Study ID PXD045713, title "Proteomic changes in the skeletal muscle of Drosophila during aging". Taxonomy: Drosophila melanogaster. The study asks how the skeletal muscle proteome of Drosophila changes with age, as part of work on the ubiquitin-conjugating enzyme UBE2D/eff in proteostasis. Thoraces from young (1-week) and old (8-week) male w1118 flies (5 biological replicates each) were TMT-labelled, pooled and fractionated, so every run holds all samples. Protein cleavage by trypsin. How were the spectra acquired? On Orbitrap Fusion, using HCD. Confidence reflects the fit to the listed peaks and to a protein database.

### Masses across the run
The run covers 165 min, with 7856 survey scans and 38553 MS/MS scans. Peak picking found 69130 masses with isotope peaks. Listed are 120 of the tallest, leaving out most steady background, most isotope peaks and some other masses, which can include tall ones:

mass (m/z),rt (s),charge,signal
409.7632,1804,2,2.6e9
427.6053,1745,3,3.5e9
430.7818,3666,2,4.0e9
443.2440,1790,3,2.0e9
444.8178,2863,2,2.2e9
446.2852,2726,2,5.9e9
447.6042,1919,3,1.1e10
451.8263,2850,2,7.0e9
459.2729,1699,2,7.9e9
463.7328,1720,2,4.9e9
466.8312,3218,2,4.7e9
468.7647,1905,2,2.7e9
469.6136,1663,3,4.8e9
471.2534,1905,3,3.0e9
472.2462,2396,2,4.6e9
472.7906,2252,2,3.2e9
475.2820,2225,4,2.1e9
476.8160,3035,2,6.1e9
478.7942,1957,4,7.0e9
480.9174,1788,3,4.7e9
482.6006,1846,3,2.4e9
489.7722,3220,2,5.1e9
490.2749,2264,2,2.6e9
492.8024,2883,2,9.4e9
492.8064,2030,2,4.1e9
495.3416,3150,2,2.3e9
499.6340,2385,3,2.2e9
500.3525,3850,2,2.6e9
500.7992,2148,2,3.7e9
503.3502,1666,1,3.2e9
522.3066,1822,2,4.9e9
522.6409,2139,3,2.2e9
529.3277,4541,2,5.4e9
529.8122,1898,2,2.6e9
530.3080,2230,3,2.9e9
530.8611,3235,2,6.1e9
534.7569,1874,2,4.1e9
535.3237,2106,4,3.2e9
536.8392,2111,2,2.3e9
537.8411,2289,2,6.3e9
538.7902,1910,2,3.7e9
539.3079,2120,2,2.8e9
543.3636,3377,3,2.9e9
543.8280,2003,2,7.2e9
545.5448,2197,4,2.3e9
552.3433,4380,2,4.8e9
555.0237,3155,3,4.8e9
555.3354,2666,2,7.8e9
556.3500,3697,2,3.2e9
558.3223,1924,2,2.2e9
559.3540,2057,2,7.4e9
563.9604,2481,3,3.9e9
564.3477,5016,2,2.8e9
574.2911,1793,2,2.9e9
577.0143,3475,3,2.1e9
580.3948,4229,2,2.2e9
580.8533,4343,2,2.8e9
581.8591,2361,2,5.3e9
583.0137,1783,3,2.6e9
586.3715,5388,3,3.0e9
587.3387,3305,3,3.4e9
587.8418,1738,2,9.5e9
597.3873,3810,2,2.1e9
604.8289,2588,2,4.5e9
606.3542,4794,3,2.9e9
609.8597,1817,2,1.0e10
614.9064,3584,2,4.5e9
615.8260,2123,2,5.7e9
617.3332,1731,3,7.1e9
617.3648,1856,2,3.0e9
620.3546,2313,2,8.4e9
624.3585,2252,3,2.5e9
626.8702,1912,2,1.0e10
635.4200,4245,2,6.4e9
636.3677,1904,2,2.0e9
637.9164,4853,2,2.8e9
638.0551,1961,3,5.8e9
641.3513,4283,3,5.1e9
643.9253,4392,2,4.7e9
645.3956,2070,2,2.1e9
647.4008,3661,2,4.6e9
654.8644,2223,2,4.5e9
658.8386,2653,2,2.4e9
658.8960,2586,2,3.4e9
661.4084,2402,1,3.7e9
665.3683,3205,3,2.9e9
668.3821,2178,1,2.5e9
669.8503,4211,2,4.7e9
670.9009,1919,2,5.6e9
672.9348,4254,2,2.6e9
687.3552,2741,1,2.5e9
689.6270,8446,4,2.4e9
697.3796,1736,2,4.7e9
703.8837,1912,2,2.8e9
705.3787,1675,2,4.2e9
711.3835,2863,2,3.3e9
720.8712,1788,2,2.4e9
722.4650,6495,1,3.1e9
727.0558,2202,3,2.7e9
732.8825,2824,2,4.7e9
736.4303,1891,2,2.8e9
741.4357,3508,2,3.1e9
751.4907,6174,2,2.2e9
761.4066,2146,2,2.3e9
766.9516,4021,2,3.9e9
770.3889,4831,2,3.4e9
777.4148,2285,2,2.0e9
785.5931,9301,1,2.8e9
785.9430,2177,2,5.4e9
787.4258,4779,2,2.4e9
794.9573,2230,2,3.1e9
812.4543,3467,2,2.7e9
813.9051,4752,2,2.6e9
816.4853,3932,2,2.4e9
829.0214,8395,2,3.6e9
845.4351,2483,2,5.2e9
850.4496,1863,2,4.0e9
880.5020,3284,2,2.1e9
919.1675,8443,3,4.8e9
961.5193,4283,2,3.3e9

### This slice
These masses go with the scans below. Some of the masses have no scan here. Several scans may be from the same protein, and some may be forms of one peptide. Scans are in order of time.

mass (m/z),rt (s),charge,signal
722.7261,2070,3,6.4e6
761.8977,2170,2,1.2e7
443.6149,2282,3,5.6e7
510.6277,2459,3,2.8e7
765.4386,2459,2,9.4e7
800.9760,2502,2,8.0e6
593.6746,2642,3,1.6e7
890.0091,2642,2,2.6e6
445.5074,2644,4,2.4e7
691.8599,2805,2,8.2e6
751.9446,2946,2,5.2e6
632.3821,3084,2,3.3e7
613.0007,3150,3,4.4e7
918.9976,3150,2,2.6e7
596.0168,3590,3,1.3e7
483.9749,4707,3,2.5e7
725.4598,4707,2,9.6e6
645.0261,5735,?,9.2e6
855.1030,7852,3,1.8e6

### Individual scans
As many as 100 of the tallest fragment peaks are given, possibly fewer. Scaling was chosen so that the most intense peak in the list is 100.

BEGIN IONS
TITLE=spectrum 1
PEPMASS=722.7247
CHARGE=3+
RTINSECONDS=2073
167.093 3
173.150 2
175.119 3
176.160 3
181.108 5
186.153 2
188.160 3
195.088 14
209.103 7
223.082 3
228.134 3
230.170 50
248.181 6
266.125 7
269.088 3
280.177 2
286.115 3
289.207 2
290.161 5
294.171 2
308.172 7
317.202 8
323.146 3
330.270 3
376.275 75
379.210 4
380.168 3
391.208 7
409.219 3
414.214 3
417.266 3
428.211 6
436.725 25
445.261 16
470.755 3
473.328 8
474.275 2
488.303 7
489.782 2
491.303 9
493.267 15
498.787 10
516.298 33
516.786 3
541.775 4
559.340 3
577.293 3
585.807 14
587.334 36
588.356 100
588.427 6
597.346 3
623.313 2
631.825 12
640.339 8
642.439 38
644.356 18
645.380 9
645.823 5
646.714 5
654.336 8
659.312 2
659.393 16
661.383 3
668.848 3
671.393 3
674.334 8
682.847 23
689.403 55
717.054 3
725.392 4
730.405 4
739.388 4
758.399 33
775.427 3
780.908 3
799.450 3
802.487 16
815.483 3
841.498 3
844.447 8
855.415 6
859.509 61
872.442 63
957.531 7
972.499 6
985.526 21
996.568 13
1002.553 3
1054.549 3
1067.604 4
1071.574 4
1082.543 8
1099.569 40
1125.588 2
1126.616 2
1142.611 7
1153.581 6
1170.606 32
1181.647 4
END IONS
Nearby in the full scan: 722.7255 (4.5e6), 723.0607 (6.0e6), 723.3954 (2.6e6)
First choice: (tmt)-SQAAGNNLNAHGITPDK(tmt) (confidence 99%)
Labelled peaks:
y1: 376.275
y2: 491.303
y3: 588.356
y4: 689.403
y5: 802.487
y6: 859.509
y7: 996.568
y7 2+: 498.787
y8: 1067.604
y9: 1181.647
b1: 317.202
b2: 445.261
b3: 516.298
b4: 587.334
b5: 644.356
b6: 758.399
b7: 872.442
b8: 985.526
b9: 1099.569
b10: 1170.606
b11 2+: 654.336
b12 2+: 682.847
b13 2+: 739.388
y2-NH3: 474.275
y4-H2O: 671.393
y6-H2O: 841.498
y7-H2O 2+: 489.782
b7-NH3: 855.415
b9-NH3: 1082.543
b10-NH3: 1153.581
b11-NH3 2+: 645.823
b12-NH3 2+: 674.334
b14-H2O 2+: 780.908
a1: 289.207
a2: 417.266
a3: 488.303
a4: 559.340
a6: 730.405
a7: 844.447
a8: 957.531
a9: 1071.574
a10: 1142.611
precursor-NH3 3+: 717.054
int HG-CO: 167.093
int AH-CO: 181.108
int HG: 195.088
int AH: 209.103
int NL: 228.134
int AHG: 266.125
int GNN: 286.115
int HGI: 308.172
int NAH: 323.146
int AHGI: 379.210
int NAHG: 380.168
int HGIT: 409.219
whole tag: 230.170

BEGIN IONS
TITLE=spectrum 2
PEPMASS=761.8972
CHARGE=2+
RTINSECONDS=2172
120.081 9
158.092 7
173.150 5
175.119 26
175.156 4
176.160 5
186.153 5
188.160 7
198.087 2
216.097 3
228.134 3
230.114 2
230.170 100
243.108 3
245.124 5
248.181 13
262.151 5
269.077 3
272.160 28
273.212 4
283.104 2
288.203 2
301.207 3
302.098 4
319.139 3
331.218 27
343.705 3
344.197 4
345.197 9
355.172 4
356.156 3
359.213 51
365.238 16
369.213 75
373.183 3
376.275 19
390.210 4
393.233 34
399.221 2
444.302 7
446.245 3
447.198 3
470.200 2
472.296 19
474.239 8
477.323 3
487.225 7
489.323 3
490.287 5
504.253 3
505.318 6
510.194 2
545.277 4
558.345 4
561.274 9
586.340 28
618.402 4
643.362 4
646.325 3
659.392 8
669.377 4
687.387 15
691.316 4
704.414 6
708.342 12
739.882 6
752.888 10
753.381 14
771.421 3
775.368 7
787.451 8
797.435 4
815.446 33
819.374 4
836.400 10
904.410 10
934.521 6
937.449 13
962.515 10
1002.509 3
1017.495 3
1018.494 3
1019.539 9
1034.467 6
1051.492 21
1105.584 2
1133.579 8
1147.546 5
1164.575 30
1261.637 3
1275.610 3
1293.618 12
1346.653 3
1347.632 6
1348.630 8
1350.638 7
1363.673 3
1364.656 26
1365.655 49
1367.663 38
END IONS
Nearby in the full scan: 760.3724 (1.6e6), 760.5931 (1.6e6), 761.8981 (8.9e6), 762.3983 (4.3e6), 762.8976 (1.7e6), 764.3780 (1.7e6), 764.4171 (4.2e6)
First choice: (tmt)-ELNTQFGNQSR (confidence 99%)
Labelled peaks:
y1: 175.119
y2: 262.151
y3: 390.210
y4: 504.253
y5: 561.274
y6: 708.342
y7: 836.400
y8: 937.449
y9: 1051.492
y10: 1164.575
b1: 359.213
b2: 472.296
b3: 586.340
b4: 687.387
b5: 815.446
b6: 962.515
b7: 1019.539
b8: 1133.579
b9: 1261.637
y1-NH3: 158.092
y2-NH3: 245.124
y3-NH3: 373.183
y4-NH3: 487.225
y6-NH3: 691.316
y7-NH3: 819.374
y9-NH3: 1034.467
y10-NH3: 1147.546
b4-H2O: 669.377
b5-H2O: 797.435
b7-NH3: 1002.509
a1: 331.218
a2: 444.302
a3: 558.345
a4: 659.392
a5: 787.451
a6: 934.521
a8: 1105.584
precursor-H2O 2+: 752.888
precursor-NH3 2+: 753.381
int NT-H2O: 198.087
int NT: 216.097
int LN: 228.134
int TQ: 230.114
int NQ: 243.108
int FGN: 319.139
int QFGN: 447.198
imm(F): 120.081
whole tag: 230.170
Probably co-isolated: (tmt)-DEATEEIEK(tmt), 2+, precursor 761.41. Ions: y1 376.275, b2 474.239, y2 505.318, b3 545.277, y3 618.402, b4 646.325, b5 775.368, b6 904.410, b7 1017.495

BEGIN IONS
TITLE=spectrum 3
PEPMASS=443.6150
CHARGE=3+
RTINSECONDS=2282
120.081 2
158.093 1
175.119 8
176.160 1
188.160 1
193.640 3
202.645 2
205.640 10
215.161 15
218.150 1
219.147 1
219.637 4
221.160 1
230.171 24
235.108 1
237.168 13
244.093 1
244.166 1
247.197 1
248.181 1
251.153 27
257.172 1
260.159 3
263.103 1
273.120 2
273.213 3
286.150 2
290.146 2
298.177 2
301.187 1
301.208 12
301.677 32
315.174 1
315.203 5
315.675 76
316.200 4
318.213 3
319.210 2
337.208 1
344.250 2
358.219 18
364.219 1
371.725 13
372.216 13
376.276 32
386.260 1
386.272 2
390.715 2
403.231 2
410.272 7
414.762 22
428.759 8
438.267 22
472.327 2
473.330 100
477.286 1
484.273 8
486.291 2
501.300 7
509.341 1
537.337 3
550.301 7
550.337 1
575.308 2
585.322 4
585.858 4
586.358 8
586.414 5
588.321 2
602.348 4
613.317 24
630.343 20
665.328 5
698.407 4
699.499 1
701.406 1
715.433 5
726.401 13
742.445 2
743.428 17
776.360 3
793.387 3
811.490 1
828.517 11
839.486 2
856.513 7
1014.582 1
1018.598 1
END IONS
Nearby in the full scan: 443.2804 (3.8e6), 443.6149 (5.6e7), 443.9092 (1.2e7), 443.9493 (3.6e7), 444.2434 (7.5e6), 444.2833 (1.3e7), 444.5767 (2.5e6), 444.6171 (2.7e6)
First choice: (tmt)-AQINSIPK(tmt) (confidence 40%)
Labelled peaks:
y1: 376.276
y2: 473.330
y2 2+: 237.168
y3: 586.414
b1: 301.208
b5: 743.428
b6: 856.513
b5-NH3: 726.401
b6-NH3: 839.486
a1: 273.213
a5: 715.433
a6: 828.517
int SIP: 298.177
whole tag: 230.171
Probably co-isolated: (tmt)-AHVQDFIDR, 3+, precursor 443.91. Ions: y1 175.119, y2 290.146, y3 403.231, b2 438.267, b3 537.337, y4 550.301, y5 665.328, y6 793.387

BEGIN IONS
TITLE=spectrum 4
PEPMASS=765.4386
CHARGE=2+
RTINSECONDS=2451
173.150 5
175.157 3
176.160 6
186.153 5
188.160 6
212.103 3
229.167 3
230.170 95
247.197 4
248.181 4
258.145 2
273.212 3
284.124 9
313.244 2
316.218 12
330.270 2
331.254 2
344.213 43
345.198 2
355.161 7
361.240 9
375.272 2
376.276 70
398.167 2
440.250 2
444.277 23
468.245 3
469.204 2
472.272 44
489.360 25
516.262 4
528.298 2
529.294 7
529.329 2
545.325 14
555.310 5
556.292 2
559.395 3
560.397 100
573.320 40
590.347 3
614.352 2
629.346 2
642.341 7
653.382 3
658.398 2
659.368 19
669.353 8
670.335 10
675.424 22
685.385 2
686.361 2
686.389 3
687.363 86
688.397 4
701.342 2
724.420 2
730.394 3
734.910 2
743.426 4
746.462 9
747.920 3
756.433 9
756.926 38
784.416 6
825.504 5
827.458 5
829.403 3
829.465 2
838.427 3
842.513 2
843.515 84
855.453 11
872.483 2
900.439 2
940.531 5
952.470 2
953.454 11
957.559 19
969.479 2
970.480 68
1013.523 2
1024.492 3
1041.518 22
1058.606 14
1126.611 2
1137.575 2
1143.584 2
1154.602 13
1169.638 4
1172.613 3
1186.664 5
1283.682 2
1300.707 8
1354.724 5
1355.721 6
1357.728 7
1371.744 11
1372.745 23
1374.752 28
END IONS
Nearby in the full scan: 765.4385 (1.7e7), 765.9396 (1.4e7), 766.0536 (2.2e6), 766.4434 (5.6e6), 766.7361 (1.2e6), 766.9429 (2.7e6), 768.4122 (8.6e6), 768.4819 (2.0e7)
First choice: (tmt)-NQTNPADALK(tmt) (confidence 99%)
Labelled peaks:
y1: 376.276
y2: 489.360
y3: 560.397
y4: 675.424
y5: 746.462
y6: 843.515
y7: 957.559
y8: 1058.606
y9: 1186.664
b1: 344.213
b2: 472.272
b3: 573.320
b4: 687.363
b5: 784.416
b6: 855.453
b7: 970.480
b8: 1041.518
b9: 1154.602
y4-NH3: 658.398
y6-H2O: 825.504
y7-NH3: 940.531
y9-NH3: 1169.638
b3-H2O: 555.310
b3-NH3: 556.292
b4-H2O: 669.353
b4-NH3: 670.335
b6-NH3: 838.427
b7-H2O: 952.470
b7-NH3: 953.454
b8-NH3: 1024.492
b9-NH3: 1137.575
a1: 316.218
a2: 444.277
a3: 545.325
a4: 659.368
a6: 827.458
a8: 1013.523
a9: 1126.611
precursor-H2O 2+: 756.433
precursor-NH3 2+: 756.926
int NP: 212.103
int PAD: 284.124
int PADA: 355.161
int NPAD: 398.167
int PADAL: 468.245
whole tag: 230.170

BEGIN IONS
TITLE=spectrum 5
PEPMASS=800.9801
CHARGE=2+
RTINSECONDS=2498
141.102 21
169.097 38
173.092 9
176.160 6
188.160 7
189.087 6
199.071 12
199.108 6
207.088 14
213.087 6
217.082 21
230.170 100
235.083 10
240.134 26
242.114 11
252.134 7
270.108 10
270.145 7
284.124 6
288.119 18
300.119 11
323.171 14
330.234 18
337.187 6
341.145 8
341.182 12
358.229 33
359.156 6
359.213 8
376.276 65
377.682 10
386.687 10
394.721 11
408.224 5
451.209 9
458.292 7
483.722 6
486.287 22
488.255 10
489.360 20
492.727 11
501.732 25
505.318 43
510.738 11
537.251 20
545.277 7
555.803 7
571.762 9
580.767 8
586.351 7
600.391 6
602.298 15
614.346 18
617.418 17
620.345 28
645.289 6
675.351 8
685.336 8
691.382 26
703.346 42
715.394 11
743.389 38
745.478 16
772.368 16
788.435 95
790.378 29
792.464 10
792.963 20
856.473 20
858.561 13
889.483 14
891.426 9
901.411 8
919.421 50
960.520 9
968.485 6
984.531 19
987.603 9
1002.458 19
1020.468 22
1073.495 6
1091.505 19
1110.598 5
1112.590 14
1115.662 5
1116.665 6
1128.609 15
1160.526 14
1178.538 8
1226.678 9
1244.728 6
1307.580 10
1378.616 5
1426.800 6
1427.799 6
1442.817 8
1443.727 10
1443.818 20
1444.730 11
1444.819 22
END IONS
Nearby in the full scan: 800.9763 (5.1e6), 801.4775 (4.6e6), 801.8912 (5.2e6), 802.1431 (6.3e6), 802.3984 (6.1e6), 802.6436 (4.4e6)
First choice: (tmt)-QQQELQQLK(tmt) (confidence 90%)
Labelled peaks:
y1: 376.276
y2: 489.360
y3: 617.418
y4: 745.478
y5: 858.561
y6: 987.603
y7: 1115.662
b1: 358.229
b2: 486.287
b3: 614.346
b4: 743.389
b5: 856.473
b6: 984.531
b7: 1112.590
y3-NH3: 600.391
a1: 330.234
a2: 458.292
a3: 586.351
a4: 715.394
precursor-NH3 2+: 792.464
whole tag: 230.170
precursor-NH3 2+ 13C: 792.963
y7 13C: 1116.665

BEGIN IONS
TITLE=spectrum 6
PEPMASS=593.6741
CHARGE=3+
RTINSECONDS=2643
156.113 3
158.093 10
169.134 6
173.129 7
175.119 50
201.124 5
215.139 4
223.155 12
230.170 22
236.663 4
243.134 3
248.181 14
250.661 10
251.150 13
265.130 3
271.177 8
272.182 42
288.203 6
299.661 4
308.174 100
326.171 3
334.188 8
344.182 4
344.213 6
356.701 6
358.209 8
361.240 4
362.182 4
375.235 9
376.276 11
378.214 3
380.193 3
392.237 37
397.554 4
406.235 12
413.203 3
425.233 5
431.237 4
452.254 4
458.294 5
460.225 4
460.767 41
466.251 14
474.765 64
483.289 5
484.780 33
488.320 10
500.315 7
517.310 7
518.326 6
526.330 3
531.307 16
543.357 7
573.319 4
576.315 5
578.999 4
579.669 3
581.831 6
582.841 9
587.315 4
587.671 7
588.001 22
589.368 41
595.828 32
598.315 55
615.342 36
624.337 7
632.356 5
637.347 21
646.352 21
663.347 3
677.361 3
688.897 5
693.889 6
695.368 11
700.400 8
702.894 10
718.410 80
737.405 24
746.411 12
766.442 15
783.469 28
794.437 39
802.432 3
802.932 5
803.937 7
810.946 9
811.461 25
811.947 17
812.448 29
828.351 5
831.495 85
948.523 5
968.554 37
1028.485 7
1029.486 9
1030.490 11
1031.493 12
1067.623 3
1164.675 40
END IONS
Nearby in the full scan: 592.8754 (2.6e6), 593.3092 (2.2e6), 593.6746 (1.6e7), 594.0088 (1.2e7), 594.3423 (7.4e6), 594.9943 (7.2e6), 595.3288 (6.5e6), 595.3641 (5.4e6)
First choice: (tmt)-NRDPVHLETLSIR (confidence 99%)
Labelled peaks:
y1: 175.119
y2: 288.203
y3: 375.235
y4: 488.320
y5: 589.368
y6: 718.410
y7: 831.495
y8: 968.554
y8 2+: 484.780
y9: 1067.623
y10: 1164.675
y10 2+: 582.841
b1: 344.213
b2: 500.315
b2 2+: 250.661
b3: 615.342
b3 2+: 308.174
b4 2+: 356.701
b5: 811.461
b5 2+: 406.235
b6: 948.523
b6 2+: 474.765
b7 2+: 531.307
b8 2+: 595.828
b9 2+: 646.352
b10 2+: 702.894
b11 2+: 746.411
y1-NH3: 158.093
y2-NH3: 271.177
y3-NH3: 358.209
y6-H2O: 700.400
b2-NH3: 483.289
b3-NH3: 598.315
b3-NH3 2+: 299.661
b4-NH3: 695.368
b5-NH3: 794.437
b6-NH3 2+: 466.251
b8-NH3 2+: 587.315
b9-H2O 2+: 637.347
b10-H2O 2+: 693.889
b11-H2O 2+: 737.405
a5: 783.469
precursor-H2O 3+: 587.671
precursor-NH3 3+: 588.001
int LS-CO: 173.129
int LS: 201.124
int TL: 215.139
int HL-CO: 223.155
int LE: 243.134
int HL: 251.150
int LET-H2O: 326.171
int PVH: 334.188
int LET: 344.182
int HLE-H2O: 362.182
int HLE: 380.193
int PVHLE: 576.315
int PVHLET: 677.361
whole tag: 230.170

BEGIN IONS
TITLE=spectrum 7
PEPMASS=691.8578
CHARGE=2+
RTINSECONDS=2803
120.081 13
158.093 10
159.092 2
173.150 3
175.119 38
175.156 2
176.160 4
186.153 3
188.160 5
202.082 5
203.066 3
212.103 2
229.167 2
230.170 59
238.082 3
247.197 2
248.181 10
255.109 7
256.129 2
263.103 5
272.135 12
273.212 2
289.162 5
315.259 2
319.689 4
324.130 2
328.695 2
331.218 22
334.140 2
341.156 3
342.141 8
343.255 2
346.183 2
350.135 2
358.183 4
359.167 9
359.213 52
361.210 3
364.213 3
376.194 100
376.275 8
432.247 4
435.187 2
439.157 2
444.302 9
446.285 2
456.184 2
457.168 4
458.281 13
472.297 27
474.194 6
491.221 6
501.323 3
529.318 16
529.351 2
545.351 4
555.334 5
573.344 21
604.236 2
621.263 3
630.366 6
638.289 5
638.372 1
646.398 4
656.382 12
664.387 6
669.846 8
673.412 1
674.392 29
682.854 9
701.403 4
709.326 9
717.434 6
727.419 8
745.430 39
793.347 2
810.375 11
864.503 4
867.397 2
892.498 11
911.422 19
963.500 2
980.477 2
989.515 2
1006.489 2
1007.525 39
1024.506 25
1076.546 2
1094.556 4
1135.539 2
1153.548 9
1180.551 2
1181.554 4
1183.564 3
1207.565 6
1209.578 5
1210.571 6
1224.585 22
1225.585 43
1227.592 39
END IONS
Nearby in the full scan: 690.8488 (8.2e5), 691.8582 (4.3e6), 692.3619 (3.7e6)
First choice: (tmt)-ELTTAFDSNR (confidence 99%)
Labelled peaks:
y1: 175.119
y2: 289.162
y3: 376.194
y4: 491.221
y5: 638.289
y6: 709.326
y7: 810.375
y8: 911.422
y9: 1024.506
b1: 359.213
b2: 472.297
b3: 573.344
b4: 674.392
b5: 745.430
b6: 892.498
b7: 1007.525
b8: 1094.556
y1-NH3: 158.093
y2-NH3: 272.135
y3-H2O: 358.183
y3-NH3: 359.167
y4-NH3: 474.194
y5-NH3: 621.263
y7-NH3: 793.347
y9-H2O: 1006.489
b3-H2O: 555.334
b4-H2O: 656.382
b5-H2O: 727.419
b7-H2O: 989.515
b8-H2O: 1076.546
a1: 331.218
a2: 444.302
a3: 545.351
a4: 646.398
a5: 717.434
a6: 864.503
precursor-H2O 2+: 682.854
int SN: 202.082
int DS: 203.066
int FD: 263.103
int AFD: 334.140
int FDS: 350.135
int TAFD: 435.187
imm(F): 120.081
whole tag: 230.170

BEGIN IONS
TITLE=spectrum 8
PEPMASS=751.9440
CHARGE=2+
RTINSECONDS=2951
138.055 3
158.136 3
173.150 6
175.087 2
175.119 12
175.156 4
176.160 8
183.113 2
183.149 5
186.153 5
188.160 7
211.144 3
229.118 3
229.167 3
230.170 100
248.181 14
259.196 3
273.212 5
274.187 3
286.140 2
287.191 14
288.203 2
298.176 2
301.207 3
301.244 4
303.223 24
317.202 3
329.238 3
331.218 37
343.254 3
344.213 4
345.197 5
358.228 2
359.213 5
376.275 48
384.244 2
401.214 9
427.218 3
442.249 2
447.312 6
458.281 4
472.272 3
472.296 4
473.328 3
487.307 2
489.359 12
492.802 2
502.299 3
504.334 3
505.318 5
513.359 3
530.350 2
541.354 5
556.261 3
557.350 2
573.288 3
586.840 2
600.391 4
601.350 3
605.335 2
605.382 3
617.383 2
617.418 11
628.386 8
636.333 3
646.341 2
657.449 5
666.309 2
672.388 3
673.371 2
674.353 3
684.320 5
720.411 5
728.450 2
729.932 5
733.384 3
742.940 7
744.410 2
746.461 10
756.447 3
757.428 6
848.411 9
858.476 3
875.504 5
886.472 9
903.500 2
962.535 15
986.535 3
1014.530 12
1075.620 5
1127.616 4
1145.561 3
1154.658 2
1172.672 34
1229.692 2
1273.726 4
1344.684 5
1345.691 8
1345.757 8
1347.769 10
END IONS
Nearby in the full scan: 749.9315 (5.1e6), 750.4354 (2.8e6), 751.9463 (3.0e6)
First choice: (tmt)-TPLSEEQIK(tmt) (confidence 99%)
Labelled peaks:
y1: 376.275
y2: 489.359
y3: 617.418
y4: 746.461
y5: 875.504
y6: 962.535
y7: 1075.620
y8: 1172.672
y8 2+: 586.840
b1: 331.218
b3: 541.354
b4: 628.386
b5: 757.428
b6: 886.472
b7: 1014.530
b8: 1127.616
y3-NH3: 600.391
y4-H2O: 728.450
y5-NH3: 858.476
y8-H2O: 1154.658
a1: 303.223
a3: 513.359
a7: 986.535
precursor-H2O 2+: 742.940
int PLS: 298.176
int PLSE: 427.218
int PLSEE: 556.261
int PLSEEQ: 684.320
whole tag: 230.170

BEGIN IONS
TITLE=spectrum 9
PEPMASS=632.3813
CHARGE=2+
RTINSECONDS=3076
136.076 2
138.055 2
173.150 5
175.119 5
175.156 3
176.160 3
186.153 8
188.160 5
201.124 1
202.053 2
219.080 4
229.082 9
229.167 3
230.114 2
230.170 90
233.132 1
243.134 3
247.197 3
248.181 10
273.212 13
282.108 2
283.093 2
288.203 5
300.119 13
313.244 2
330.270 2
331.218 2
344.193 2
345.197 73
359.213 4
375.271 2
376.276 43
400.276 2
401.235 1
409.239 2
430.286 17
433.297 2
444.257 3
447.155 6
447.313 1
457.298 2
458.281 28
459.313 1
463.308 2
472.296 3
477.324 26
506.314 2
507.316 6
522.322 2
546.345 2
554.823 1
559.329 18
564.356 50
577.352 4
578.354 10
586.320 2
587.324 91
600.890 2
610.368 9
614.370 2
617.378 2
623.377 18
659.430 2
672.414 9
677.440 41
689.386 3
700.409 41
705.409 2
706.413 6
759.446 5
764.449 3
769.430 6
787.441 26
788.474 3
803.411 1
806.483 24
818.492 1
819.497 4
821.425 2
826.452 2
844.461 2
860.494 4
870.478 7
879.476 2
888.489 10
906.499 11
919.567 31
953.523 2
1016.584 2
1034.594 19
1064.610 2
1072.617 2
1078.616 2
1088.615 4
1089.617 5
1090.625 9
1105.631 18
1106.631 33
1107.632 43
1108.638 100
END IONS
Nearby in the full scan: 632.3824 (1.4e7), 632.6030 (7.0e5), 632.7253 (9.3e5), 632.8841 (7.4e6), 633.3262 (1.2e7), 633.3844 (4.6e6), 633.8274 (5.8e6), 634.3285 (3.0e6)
First choice: (tmt)-DLELSTK(tmt) (confidence 99%)
Labelled peaks:
y1: 376.276
y2: 477.324
y3: 564.356
y4: 677.440
y5: 806.483
y6: 919.567
b1: 345.197
b2: 458.281
b3: 587.324
b4: 700.409
b5: 787.441
b6: 888.489
y2-H2O: 459.313
y3-H2O: 546.345
y4-H2O: 659.430
y5-H2O: 788.474
b5-H2O: 769.430
b6-H2O: 870.478
a2: 430.286
a3: 559.329
a4: 672.414
a5: 759.446
a6: 860.494
precursor-H2O 2+: 623.377
int LS: 201.124
int LE: 243.134
whole tag: 230.170

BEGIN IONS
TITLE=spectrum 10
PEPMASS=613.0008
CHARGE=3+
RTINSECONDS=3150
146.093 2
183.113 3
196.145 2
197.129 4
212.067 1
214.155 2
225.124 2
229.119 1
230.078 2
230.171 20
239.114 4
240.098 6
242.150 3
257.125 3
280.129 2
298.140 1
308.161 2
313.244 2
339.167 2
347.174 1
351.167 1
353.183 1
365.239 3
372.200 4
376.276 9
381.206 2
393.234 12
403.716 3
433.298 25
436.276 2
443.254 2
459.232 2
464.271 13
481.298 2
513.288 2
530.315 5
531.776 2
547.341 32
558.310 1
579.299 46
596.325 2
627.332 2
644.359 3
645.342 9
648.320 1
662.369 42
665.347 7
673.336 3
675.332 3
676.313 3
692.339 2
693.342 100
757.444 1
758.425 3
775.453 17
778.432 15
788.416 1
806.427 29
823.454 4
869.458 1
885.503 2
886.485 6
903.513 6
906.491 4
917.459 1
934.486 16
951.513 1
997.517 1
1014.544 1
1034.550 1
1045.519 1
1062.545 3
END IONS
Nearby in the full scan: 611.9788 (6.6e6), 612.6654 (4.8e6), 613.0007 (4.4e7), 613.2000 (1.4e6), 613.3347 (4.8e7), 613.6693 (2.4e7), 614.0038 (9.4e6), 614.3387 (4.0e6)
First choice: (tmt)-YADNLQQLDNGK(tmt) (confidence 99%)
Labelled peaks:
y1: 376.276
y2: 433.298
y3: 547.341
y4: 662.369
y5: 775.453
y6: 903.513
b1: 393.234
b2: 464.271
b3: 579.299
b4: 693.342
b5: 806.427
b6: 934.486
b7: 1062.545
y3-NH3: 530.315
y4-H2O: 644.359
y4-NH3: 645.342
y5-H2O: 757.444
y5-NH3: 758.425
y6-H2O: 885.503
y6-NH3: 886.485
y6-H2O 2+: 443.254
y7-NH3: 1014.544
b4-H2O: 675.332
b4-NH3: 676.313
b5-H2O: 788.416
b6-NH3: 917.459
b7-NH3: 1045.519
a1: 365.239
a2: 436.276
a4: 665.347
a5: 778.432
a6: 906.491
a7: 1034.550
int LQ-CO: 214.155
int LD: 229.119
int DN: 230.078
int LQ: 242.150
int QQ: 257.125
whole tag: 230.171

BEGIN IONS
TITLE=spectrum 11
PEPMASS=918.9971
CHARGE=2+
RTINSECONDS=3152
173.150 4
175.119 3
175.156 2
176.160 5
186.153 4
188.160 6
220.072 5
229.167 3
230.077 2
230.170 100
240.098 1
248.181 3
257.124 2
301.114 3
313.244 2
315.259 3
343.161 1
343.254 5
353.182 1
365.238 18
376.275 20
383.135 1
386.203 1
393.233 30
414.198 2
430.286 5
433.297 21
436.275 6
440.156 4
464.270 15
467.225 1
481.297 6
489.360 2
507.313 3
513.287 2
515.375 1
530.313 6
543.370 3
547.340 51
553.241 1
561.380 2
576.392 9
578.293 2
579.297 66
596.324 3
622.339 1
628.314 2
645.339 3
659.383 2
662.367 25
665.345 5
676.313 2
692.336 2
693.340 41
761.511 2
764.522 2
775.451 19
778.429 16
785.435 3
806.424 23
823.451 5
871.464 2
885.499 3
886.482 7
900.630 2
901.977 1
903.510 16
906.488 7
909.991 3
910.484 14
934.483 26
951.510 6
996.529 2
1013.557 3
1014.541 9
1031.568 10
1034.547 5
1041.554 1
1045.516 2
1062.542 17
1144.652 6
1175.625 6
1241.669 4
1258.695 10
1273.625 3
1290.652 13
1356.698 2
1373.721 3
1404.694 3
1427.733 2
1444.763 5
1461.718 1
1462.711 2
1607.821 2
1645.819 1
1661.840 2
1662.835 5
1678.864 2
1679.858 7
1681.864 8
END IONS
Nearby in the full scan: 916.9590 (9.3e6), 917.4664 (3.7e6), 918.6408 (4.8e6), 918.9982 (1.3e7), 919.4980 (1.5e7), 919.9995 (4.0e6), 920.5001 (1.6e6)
The same neutral mass as scan 10, at another charge and at about the same time. The peaks in common include scan 10's b6, b7, y1, y2, y3, y4, y5 and y6.
First choice: (tmt)-YADNLQQLDNGK(tmt) (confidence 99%)
Labelled peaks:
y1: 376.275
y2: 433.297
y3: 547.340
y4: 662.367
y5: 775.451
y6: 903.510
y7: 1031.568
y8: 1144.652
y9: 1258.695
y10: 1373.721
y11: 1444.763
b1: 393.233
b2: 464.270
b3: 579.297
b4: 693.340
b5: 806.424
b6: 934.483
b7: 1062.542
b8: 1175.625
b9: 1290.652
b10: 1404.694
b11: 1461.718
y3-NH3: 530.313
y4-NH3: 645.339
y6-H2O: 885.499
y6-NH3: 886.482
y7-H2O: 1013.557
y7-NH3: 1014.541
y9-NH3: 1241.669
y10-NH3: 1356.698
y11-NH3: 1427.733
b4-NH3: 676.313
b7-NH3: 1045.516
b9-NH3: 1273.625
a1: 365.238
a2: 436.275
a4: 665.345
a5: 778.429
a6: 906.488
a7: 1034.547
precursor-H2O 2+: 909.991
precursor-NH3 2+: 910.484
int DN: 230.077
int QQ: 257.124
int ADN: 301.114
int DNL: 343.161
int ADNL: 414.198
whole tag: 230.170
b11 13C: 1462.711

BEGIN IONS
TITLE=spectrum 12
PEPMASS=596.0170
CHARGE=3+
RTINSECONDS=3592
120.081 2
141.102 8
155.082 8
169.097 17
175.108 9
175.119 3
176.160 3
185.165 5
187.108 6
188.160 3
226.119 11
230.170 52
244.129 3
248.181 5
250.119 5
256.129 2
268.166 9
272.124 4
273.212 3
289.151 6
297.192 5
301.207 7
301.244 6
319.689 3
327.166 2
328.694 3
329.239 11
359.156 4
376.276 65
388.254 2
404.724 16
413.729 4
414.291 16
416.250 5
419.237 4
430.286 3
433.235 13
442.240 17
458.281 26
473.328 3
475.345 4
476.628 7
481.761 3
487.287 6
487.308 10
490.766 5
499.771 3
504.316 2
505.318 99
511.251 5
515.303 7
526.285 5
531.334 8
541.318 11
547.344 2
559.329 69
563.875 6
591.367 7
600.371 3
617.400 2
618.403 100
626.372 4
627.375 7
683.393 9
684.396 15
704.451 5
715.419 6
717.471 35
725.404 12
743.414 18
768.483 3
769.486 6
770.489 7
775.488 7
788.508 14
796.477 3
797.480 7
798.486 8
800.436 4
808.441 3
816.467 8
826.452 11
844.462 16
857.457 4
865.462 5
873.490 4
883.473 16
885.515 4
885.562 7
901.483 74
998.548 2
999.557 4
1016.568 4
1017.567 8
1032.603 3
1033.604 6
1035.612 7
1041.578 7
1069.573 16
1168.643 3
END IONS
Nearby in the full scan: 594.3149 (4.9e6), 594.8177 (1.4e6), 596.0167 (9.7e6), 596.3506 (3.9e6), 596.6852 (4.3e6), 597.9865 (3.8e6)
First choice: (tmt)-VETPSTGPAVIEK(tmt) (confidence 99%)
Labelled peaks:
y1: 376.276
y2: 505.318
y3: 618.403
y4: 717.471
y5: 788.508
y6: 885.562
b1: 329.239
b2: 458.281
b3: 559.329
b5: 743.414
b6: 844.462
b7: 901.483
b9: 1069.573
b10: 1168.643
y2-H2O: 487.308
b3-H2O: 541.318
b5-H2O: 725.404
b6-H2O: 826.452
b7-H2O: 883.473
a1: 301.244
a2: 430.286
a3: 531.334
a5: 715.419
a6: 816.467
a7: 873.490
a9: 1041.578
int PA-CO: 141.102
int GP: 155.082
int PA: 169.097
int GPA: 226.119
int TGP: 256.129
int PAV: 268.166
int TGPA: 327.166
int PSTGPA: 511.251
whole tag: 230.170

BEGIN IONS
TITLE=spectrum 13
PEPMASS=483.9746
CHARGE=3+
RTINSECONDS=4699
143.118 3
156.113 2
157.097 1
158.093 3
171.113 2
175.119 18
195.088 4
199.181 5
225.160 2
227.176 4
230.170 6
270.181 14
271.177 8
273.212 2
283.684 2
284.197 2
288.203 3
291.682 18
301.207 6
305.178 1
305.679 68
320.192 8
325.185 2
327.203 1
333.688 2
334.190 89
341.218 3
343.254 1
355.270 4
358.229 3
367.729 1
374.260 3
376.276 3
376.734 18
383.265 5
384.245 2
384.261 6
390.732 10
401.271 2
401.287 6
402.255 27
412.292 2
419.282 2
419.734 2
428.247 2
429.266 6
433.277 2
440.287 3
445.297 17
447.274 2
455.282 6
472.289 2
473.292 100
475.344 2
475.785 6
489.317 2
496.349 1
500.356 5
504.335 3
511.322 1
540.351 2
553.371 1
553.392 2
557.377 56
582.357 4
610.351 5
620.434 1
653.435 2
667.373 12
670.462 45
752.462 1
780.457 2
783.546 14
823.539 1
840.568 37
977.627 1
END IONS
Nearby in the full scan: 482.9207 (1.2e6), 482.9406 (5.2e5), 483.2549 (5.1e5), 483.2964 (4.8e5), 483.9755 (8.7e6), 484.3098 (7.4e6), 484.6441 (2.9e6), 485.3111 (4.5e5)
First choice: (tmt)-ATAHGLIGVLIR (confidence 99%)
Labelled peaks:
y1: 175.119
y2: 288.203
y3: 401.287
y4: 500.356
y5: 557.377
y6: 670.462
y7: 783.546
y8: 840.568
y9: 977.627
y9 2+: 489.317
b1: 301.207
b2: 402.255
b3: 473.292
b4: 610.351
b4 2+: 305.679
b5: 667.373
b5 2+: 334.190
b6: 780.457
b6 2+: 390.732
b7 2+: 447.274
b8 2+: 475.785
y1-NH3: 158.093
y2-NH3: 271.177
y3-NH3: 384.261
y5-NH3: 540.351
y6-NH3: 653.435
y8-NH3: 823.539
b2-H2O: 384.245
b3-H2O: 455.282
b5-H2O 2+: 325.185
a1: 273.212
a2: 374.260
a3: 445.297
a4: 582.357
a6: 752.462
int GL-CO: 143.118
int GV: 157.097
int GL: 171.113
int HG: 195.088
int LI-CO: 199.181
int LI: 227.176
int IGV: 270.181
int GLI: 284.197
int GLIG: 341.218
int LIGV: 383.265
whole tag: 230.170

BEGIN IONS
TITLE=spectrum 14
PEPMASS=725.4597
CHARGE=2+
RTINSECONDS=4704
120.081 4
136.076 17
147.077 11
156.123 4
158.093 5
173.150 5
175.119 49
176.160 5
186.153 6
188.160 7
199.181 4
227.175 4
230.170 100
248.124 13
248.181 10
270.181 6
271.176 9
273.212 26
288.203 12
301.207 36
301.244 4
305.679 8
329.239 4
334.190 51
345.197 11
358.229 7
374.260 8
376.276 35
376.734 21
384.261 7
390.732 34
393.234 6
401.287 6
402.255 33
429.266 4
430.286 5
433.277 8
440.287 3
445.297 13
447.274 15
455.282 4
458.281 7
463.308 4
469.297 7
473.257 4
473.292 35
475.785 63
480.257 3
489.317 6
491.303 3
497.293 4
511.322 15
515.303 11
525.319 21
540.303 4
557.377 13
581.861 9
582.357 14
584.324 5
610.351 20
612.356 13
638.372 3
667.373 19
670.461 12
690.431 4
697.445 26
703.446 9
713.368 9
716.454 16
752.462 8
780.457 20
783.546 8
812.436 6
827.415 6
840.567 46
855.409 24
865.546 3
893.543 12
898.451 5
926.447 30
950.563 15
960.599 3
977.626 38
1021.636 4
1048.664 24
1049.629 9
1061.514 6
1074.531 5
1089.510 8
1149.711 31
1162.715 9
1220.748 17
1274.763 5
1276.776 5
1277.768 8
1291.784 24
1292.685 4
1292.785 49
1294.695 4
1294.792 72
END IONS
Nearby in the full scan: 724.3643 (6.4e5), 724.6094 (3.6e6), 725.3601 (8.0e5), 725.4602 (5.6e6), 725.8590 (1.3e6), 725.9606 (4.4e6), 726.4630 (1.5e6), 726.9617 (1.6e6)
Same neutral mass as scan 13, at another charge and at about the same time. Recurring here: scan 13's y2, y3, y5, y6, y7, y8, y9 and y9 2+.
First choice: (tmt)-ATAHGLIGVLIR (confidence 99%)
Labelled peaks:
y1: 175.119
y2: 288.203
y3: 401.287
y5: 557.377
y6: 670.461
y7: 783.546
y8: 840.567
y9: 977.626
y9 2+: 489.317
y10: 1048.664
y11: 1149.711
b1: 301.207
b2: 402.255
b3: 473.292
b4: 610.351
b5: 667.373
b6: 780.457
b6 2+: 390.732
b7: 893.543
b7 2+: 447.274
b8: 950.563
b8 2+: 475.785
b9: 1049.629
b9 2+: 525.319
b10: 1162.715
b10 2+: 581.861
y1-NH3: 158.093
y2-NH3: 271.176
y3-NH3: 384.261
y9-NH3: 960.599
b3-H2O: 455.282
a1: 273.212
a2: 374.260
a3: 445.297
a4: 582.357
a6: 752.462
a7: 865.546
a9: 1021.636
precursor-H2O 2+: 716.454
int LI-CO: 199.181
int LI: 227.175
int IGV: 270.181
whole tag: 230.170

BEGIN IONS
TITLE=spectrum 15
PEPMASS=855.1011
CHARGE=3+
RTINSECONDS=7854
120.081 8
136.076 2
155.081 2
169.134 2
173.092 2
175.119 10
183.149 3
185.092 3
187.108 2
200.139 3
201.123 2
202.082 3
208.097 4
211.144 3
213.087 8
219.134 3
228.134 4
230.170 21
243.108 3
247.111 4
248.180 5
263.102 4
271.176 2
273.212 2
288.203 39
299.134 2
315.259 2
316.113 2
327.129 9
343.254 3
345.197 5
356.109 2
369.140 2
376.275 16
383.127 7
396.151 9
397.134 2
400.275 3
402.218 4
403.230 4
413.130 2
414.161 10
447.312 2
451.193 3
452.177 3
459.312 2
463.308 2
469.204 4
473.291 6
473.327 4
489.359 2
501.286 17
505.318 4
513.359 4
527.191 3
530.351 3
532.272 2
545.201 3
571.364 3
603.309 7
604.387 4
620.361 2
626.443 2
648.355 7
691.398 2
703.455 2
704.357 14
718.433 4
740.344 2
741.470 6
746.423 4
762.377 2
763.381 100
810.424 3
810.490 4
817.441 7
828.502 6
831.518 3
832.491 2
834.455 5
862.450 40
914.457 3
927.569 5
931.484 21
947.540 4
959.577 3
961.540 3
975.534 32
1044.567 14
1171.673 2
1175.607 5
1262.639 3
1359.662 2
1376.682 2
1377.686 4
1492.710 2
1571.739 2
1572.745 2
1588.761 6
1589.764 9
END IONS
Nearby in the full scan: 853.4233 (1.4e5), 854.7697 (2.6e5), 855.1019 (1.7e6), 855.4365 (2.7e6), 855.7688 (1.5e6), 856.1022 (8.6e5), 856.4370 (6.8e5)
First choice: (tmt)-DGVFDVLPDNSMINLTAEDLR (confidence 99%)
Labelled peaks:
y1: 175.119
y2: 288.203
y3: 403.230
y4: 532.272
y5: 603.309
y6: 704.357
y7: 817.441
y8: 931.484
y9: 1044.567
y10: 1175.607
y11: 1262.639
y12: 1376.682
y14: 1588.761
b1: 345.197
b2: 402.218
b3: 501.286
b4: 648.355
b5: 763.381
b6: 862.450
b7: 975.534
y2-NH3: 271.176
y8-NH3: 914.457
y12-NH3: 1359.662
y14-NH3: 1571.739
a3: 473.291
a4: 620.361
a6: 834.455
a7: 947.540
int TA-H2O: 155.081
int TA: 173.092
int LP-CO: 183.149
int PD-CO: 185.092
int IN-CO: 200.139
int NS: 202.082
int LP: 211.144
int PD: 213.087
int IN: 228.134
int FD: 263.102
int AED: 316.113
int PDN: 327.129
int PDNS: 414.161
int PDNSM: 545.201
imm(F): 120.081
whole tag: 230.170
y14-NH3 13C: 1572.745
y14 13C: 1589.764

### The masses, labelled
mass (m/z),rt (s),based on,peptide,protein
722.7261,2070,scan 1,(tmt)-SQAAGNNLNAHGITPDK(tmt),hyd
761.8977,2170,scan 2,(tmt)-ELNTQFGNQSR,hyd
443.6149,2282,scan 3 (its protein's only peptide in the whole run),(tmt)-AQINSIPK(tmt) (only a guess),"Protein strawberry notch homolog 1 (Q9V453), if the peptide is right (rests on one peptide)"
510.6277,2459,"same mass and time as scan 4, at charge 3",(tmt)-NQTNPADALK(tmt),Usp5
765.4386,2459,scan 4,(tmt)-NQTNPADALK(tmt),Usp5
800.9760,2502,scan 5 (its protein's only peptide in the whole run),(tmt)-QQQELQQLK(tmt),Vps16B (rests on one peptide)
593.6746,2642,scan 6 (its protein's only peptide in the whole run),(tmt)-NRDPVHLETLSIR,SmD1 (rests on one peptide)
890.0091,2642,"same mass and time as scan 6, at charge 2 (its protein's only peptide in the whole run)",(tmt)-NRDPVHLETLSIR,SmD1 (rests on one peptide)
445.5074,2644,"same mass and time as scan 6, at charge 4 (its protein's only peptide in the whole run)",(tmt)-NRDPVHLETLSIR,SmD1 (rests on one peptide)
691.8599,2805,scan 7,(tmt)-ELTTAFDSNR,salt
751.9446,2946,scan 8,(tmt)-TPLSEEQIK(tmt),salt
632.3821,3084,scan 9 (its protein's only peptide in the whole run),(tmt)-DLELSTK(tmt),mRpS28 (rests on one peptide)
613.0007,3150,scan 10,(tmt)-YADNLQQLDNGK(tmt),Usp5
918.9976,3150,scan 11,(tmt)-YADNLQQLDNGK(tmt),Usp5
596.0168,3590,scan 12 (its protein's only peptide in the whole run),(tmt)-VETPSTGPAVIEK(tmt),cyp33 (rests on one peptide)
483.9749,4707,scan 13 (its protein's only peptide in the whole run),(tmt)-ATAHGLIGVLIR,mEFTs (rests on one peptide)
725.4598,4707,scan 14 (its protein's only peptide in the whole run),(tmt)-ATAHGLIGVLIR,mEFTs (rests on one peptide)
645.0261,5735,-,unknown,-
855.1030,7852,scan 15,(tmt)-DGVFDVLPDNSMINLTAEDLR,hyd

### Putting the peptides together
- Scans 1, 2 and 15: 3 peptides of E3 ubiquitin-protein ligase hyd (hyd, P51592). These scans cover residues 575-591, 2361-2371 and 2742-2762 of its 2885 residues.
- Scans 4, 10 and 11: 2 peptides of Ubiquitin carboxyl-terminal hydrolase (Usp5, Q9VZU7). These scans cover residues 184-195 and 453-462 of its 827 residues.
- Scans 7 and 8: 2 peptides of GH19680p (salt, Q95SK1). These scans cover residues 527-536 and 604-612 of its 622 residues.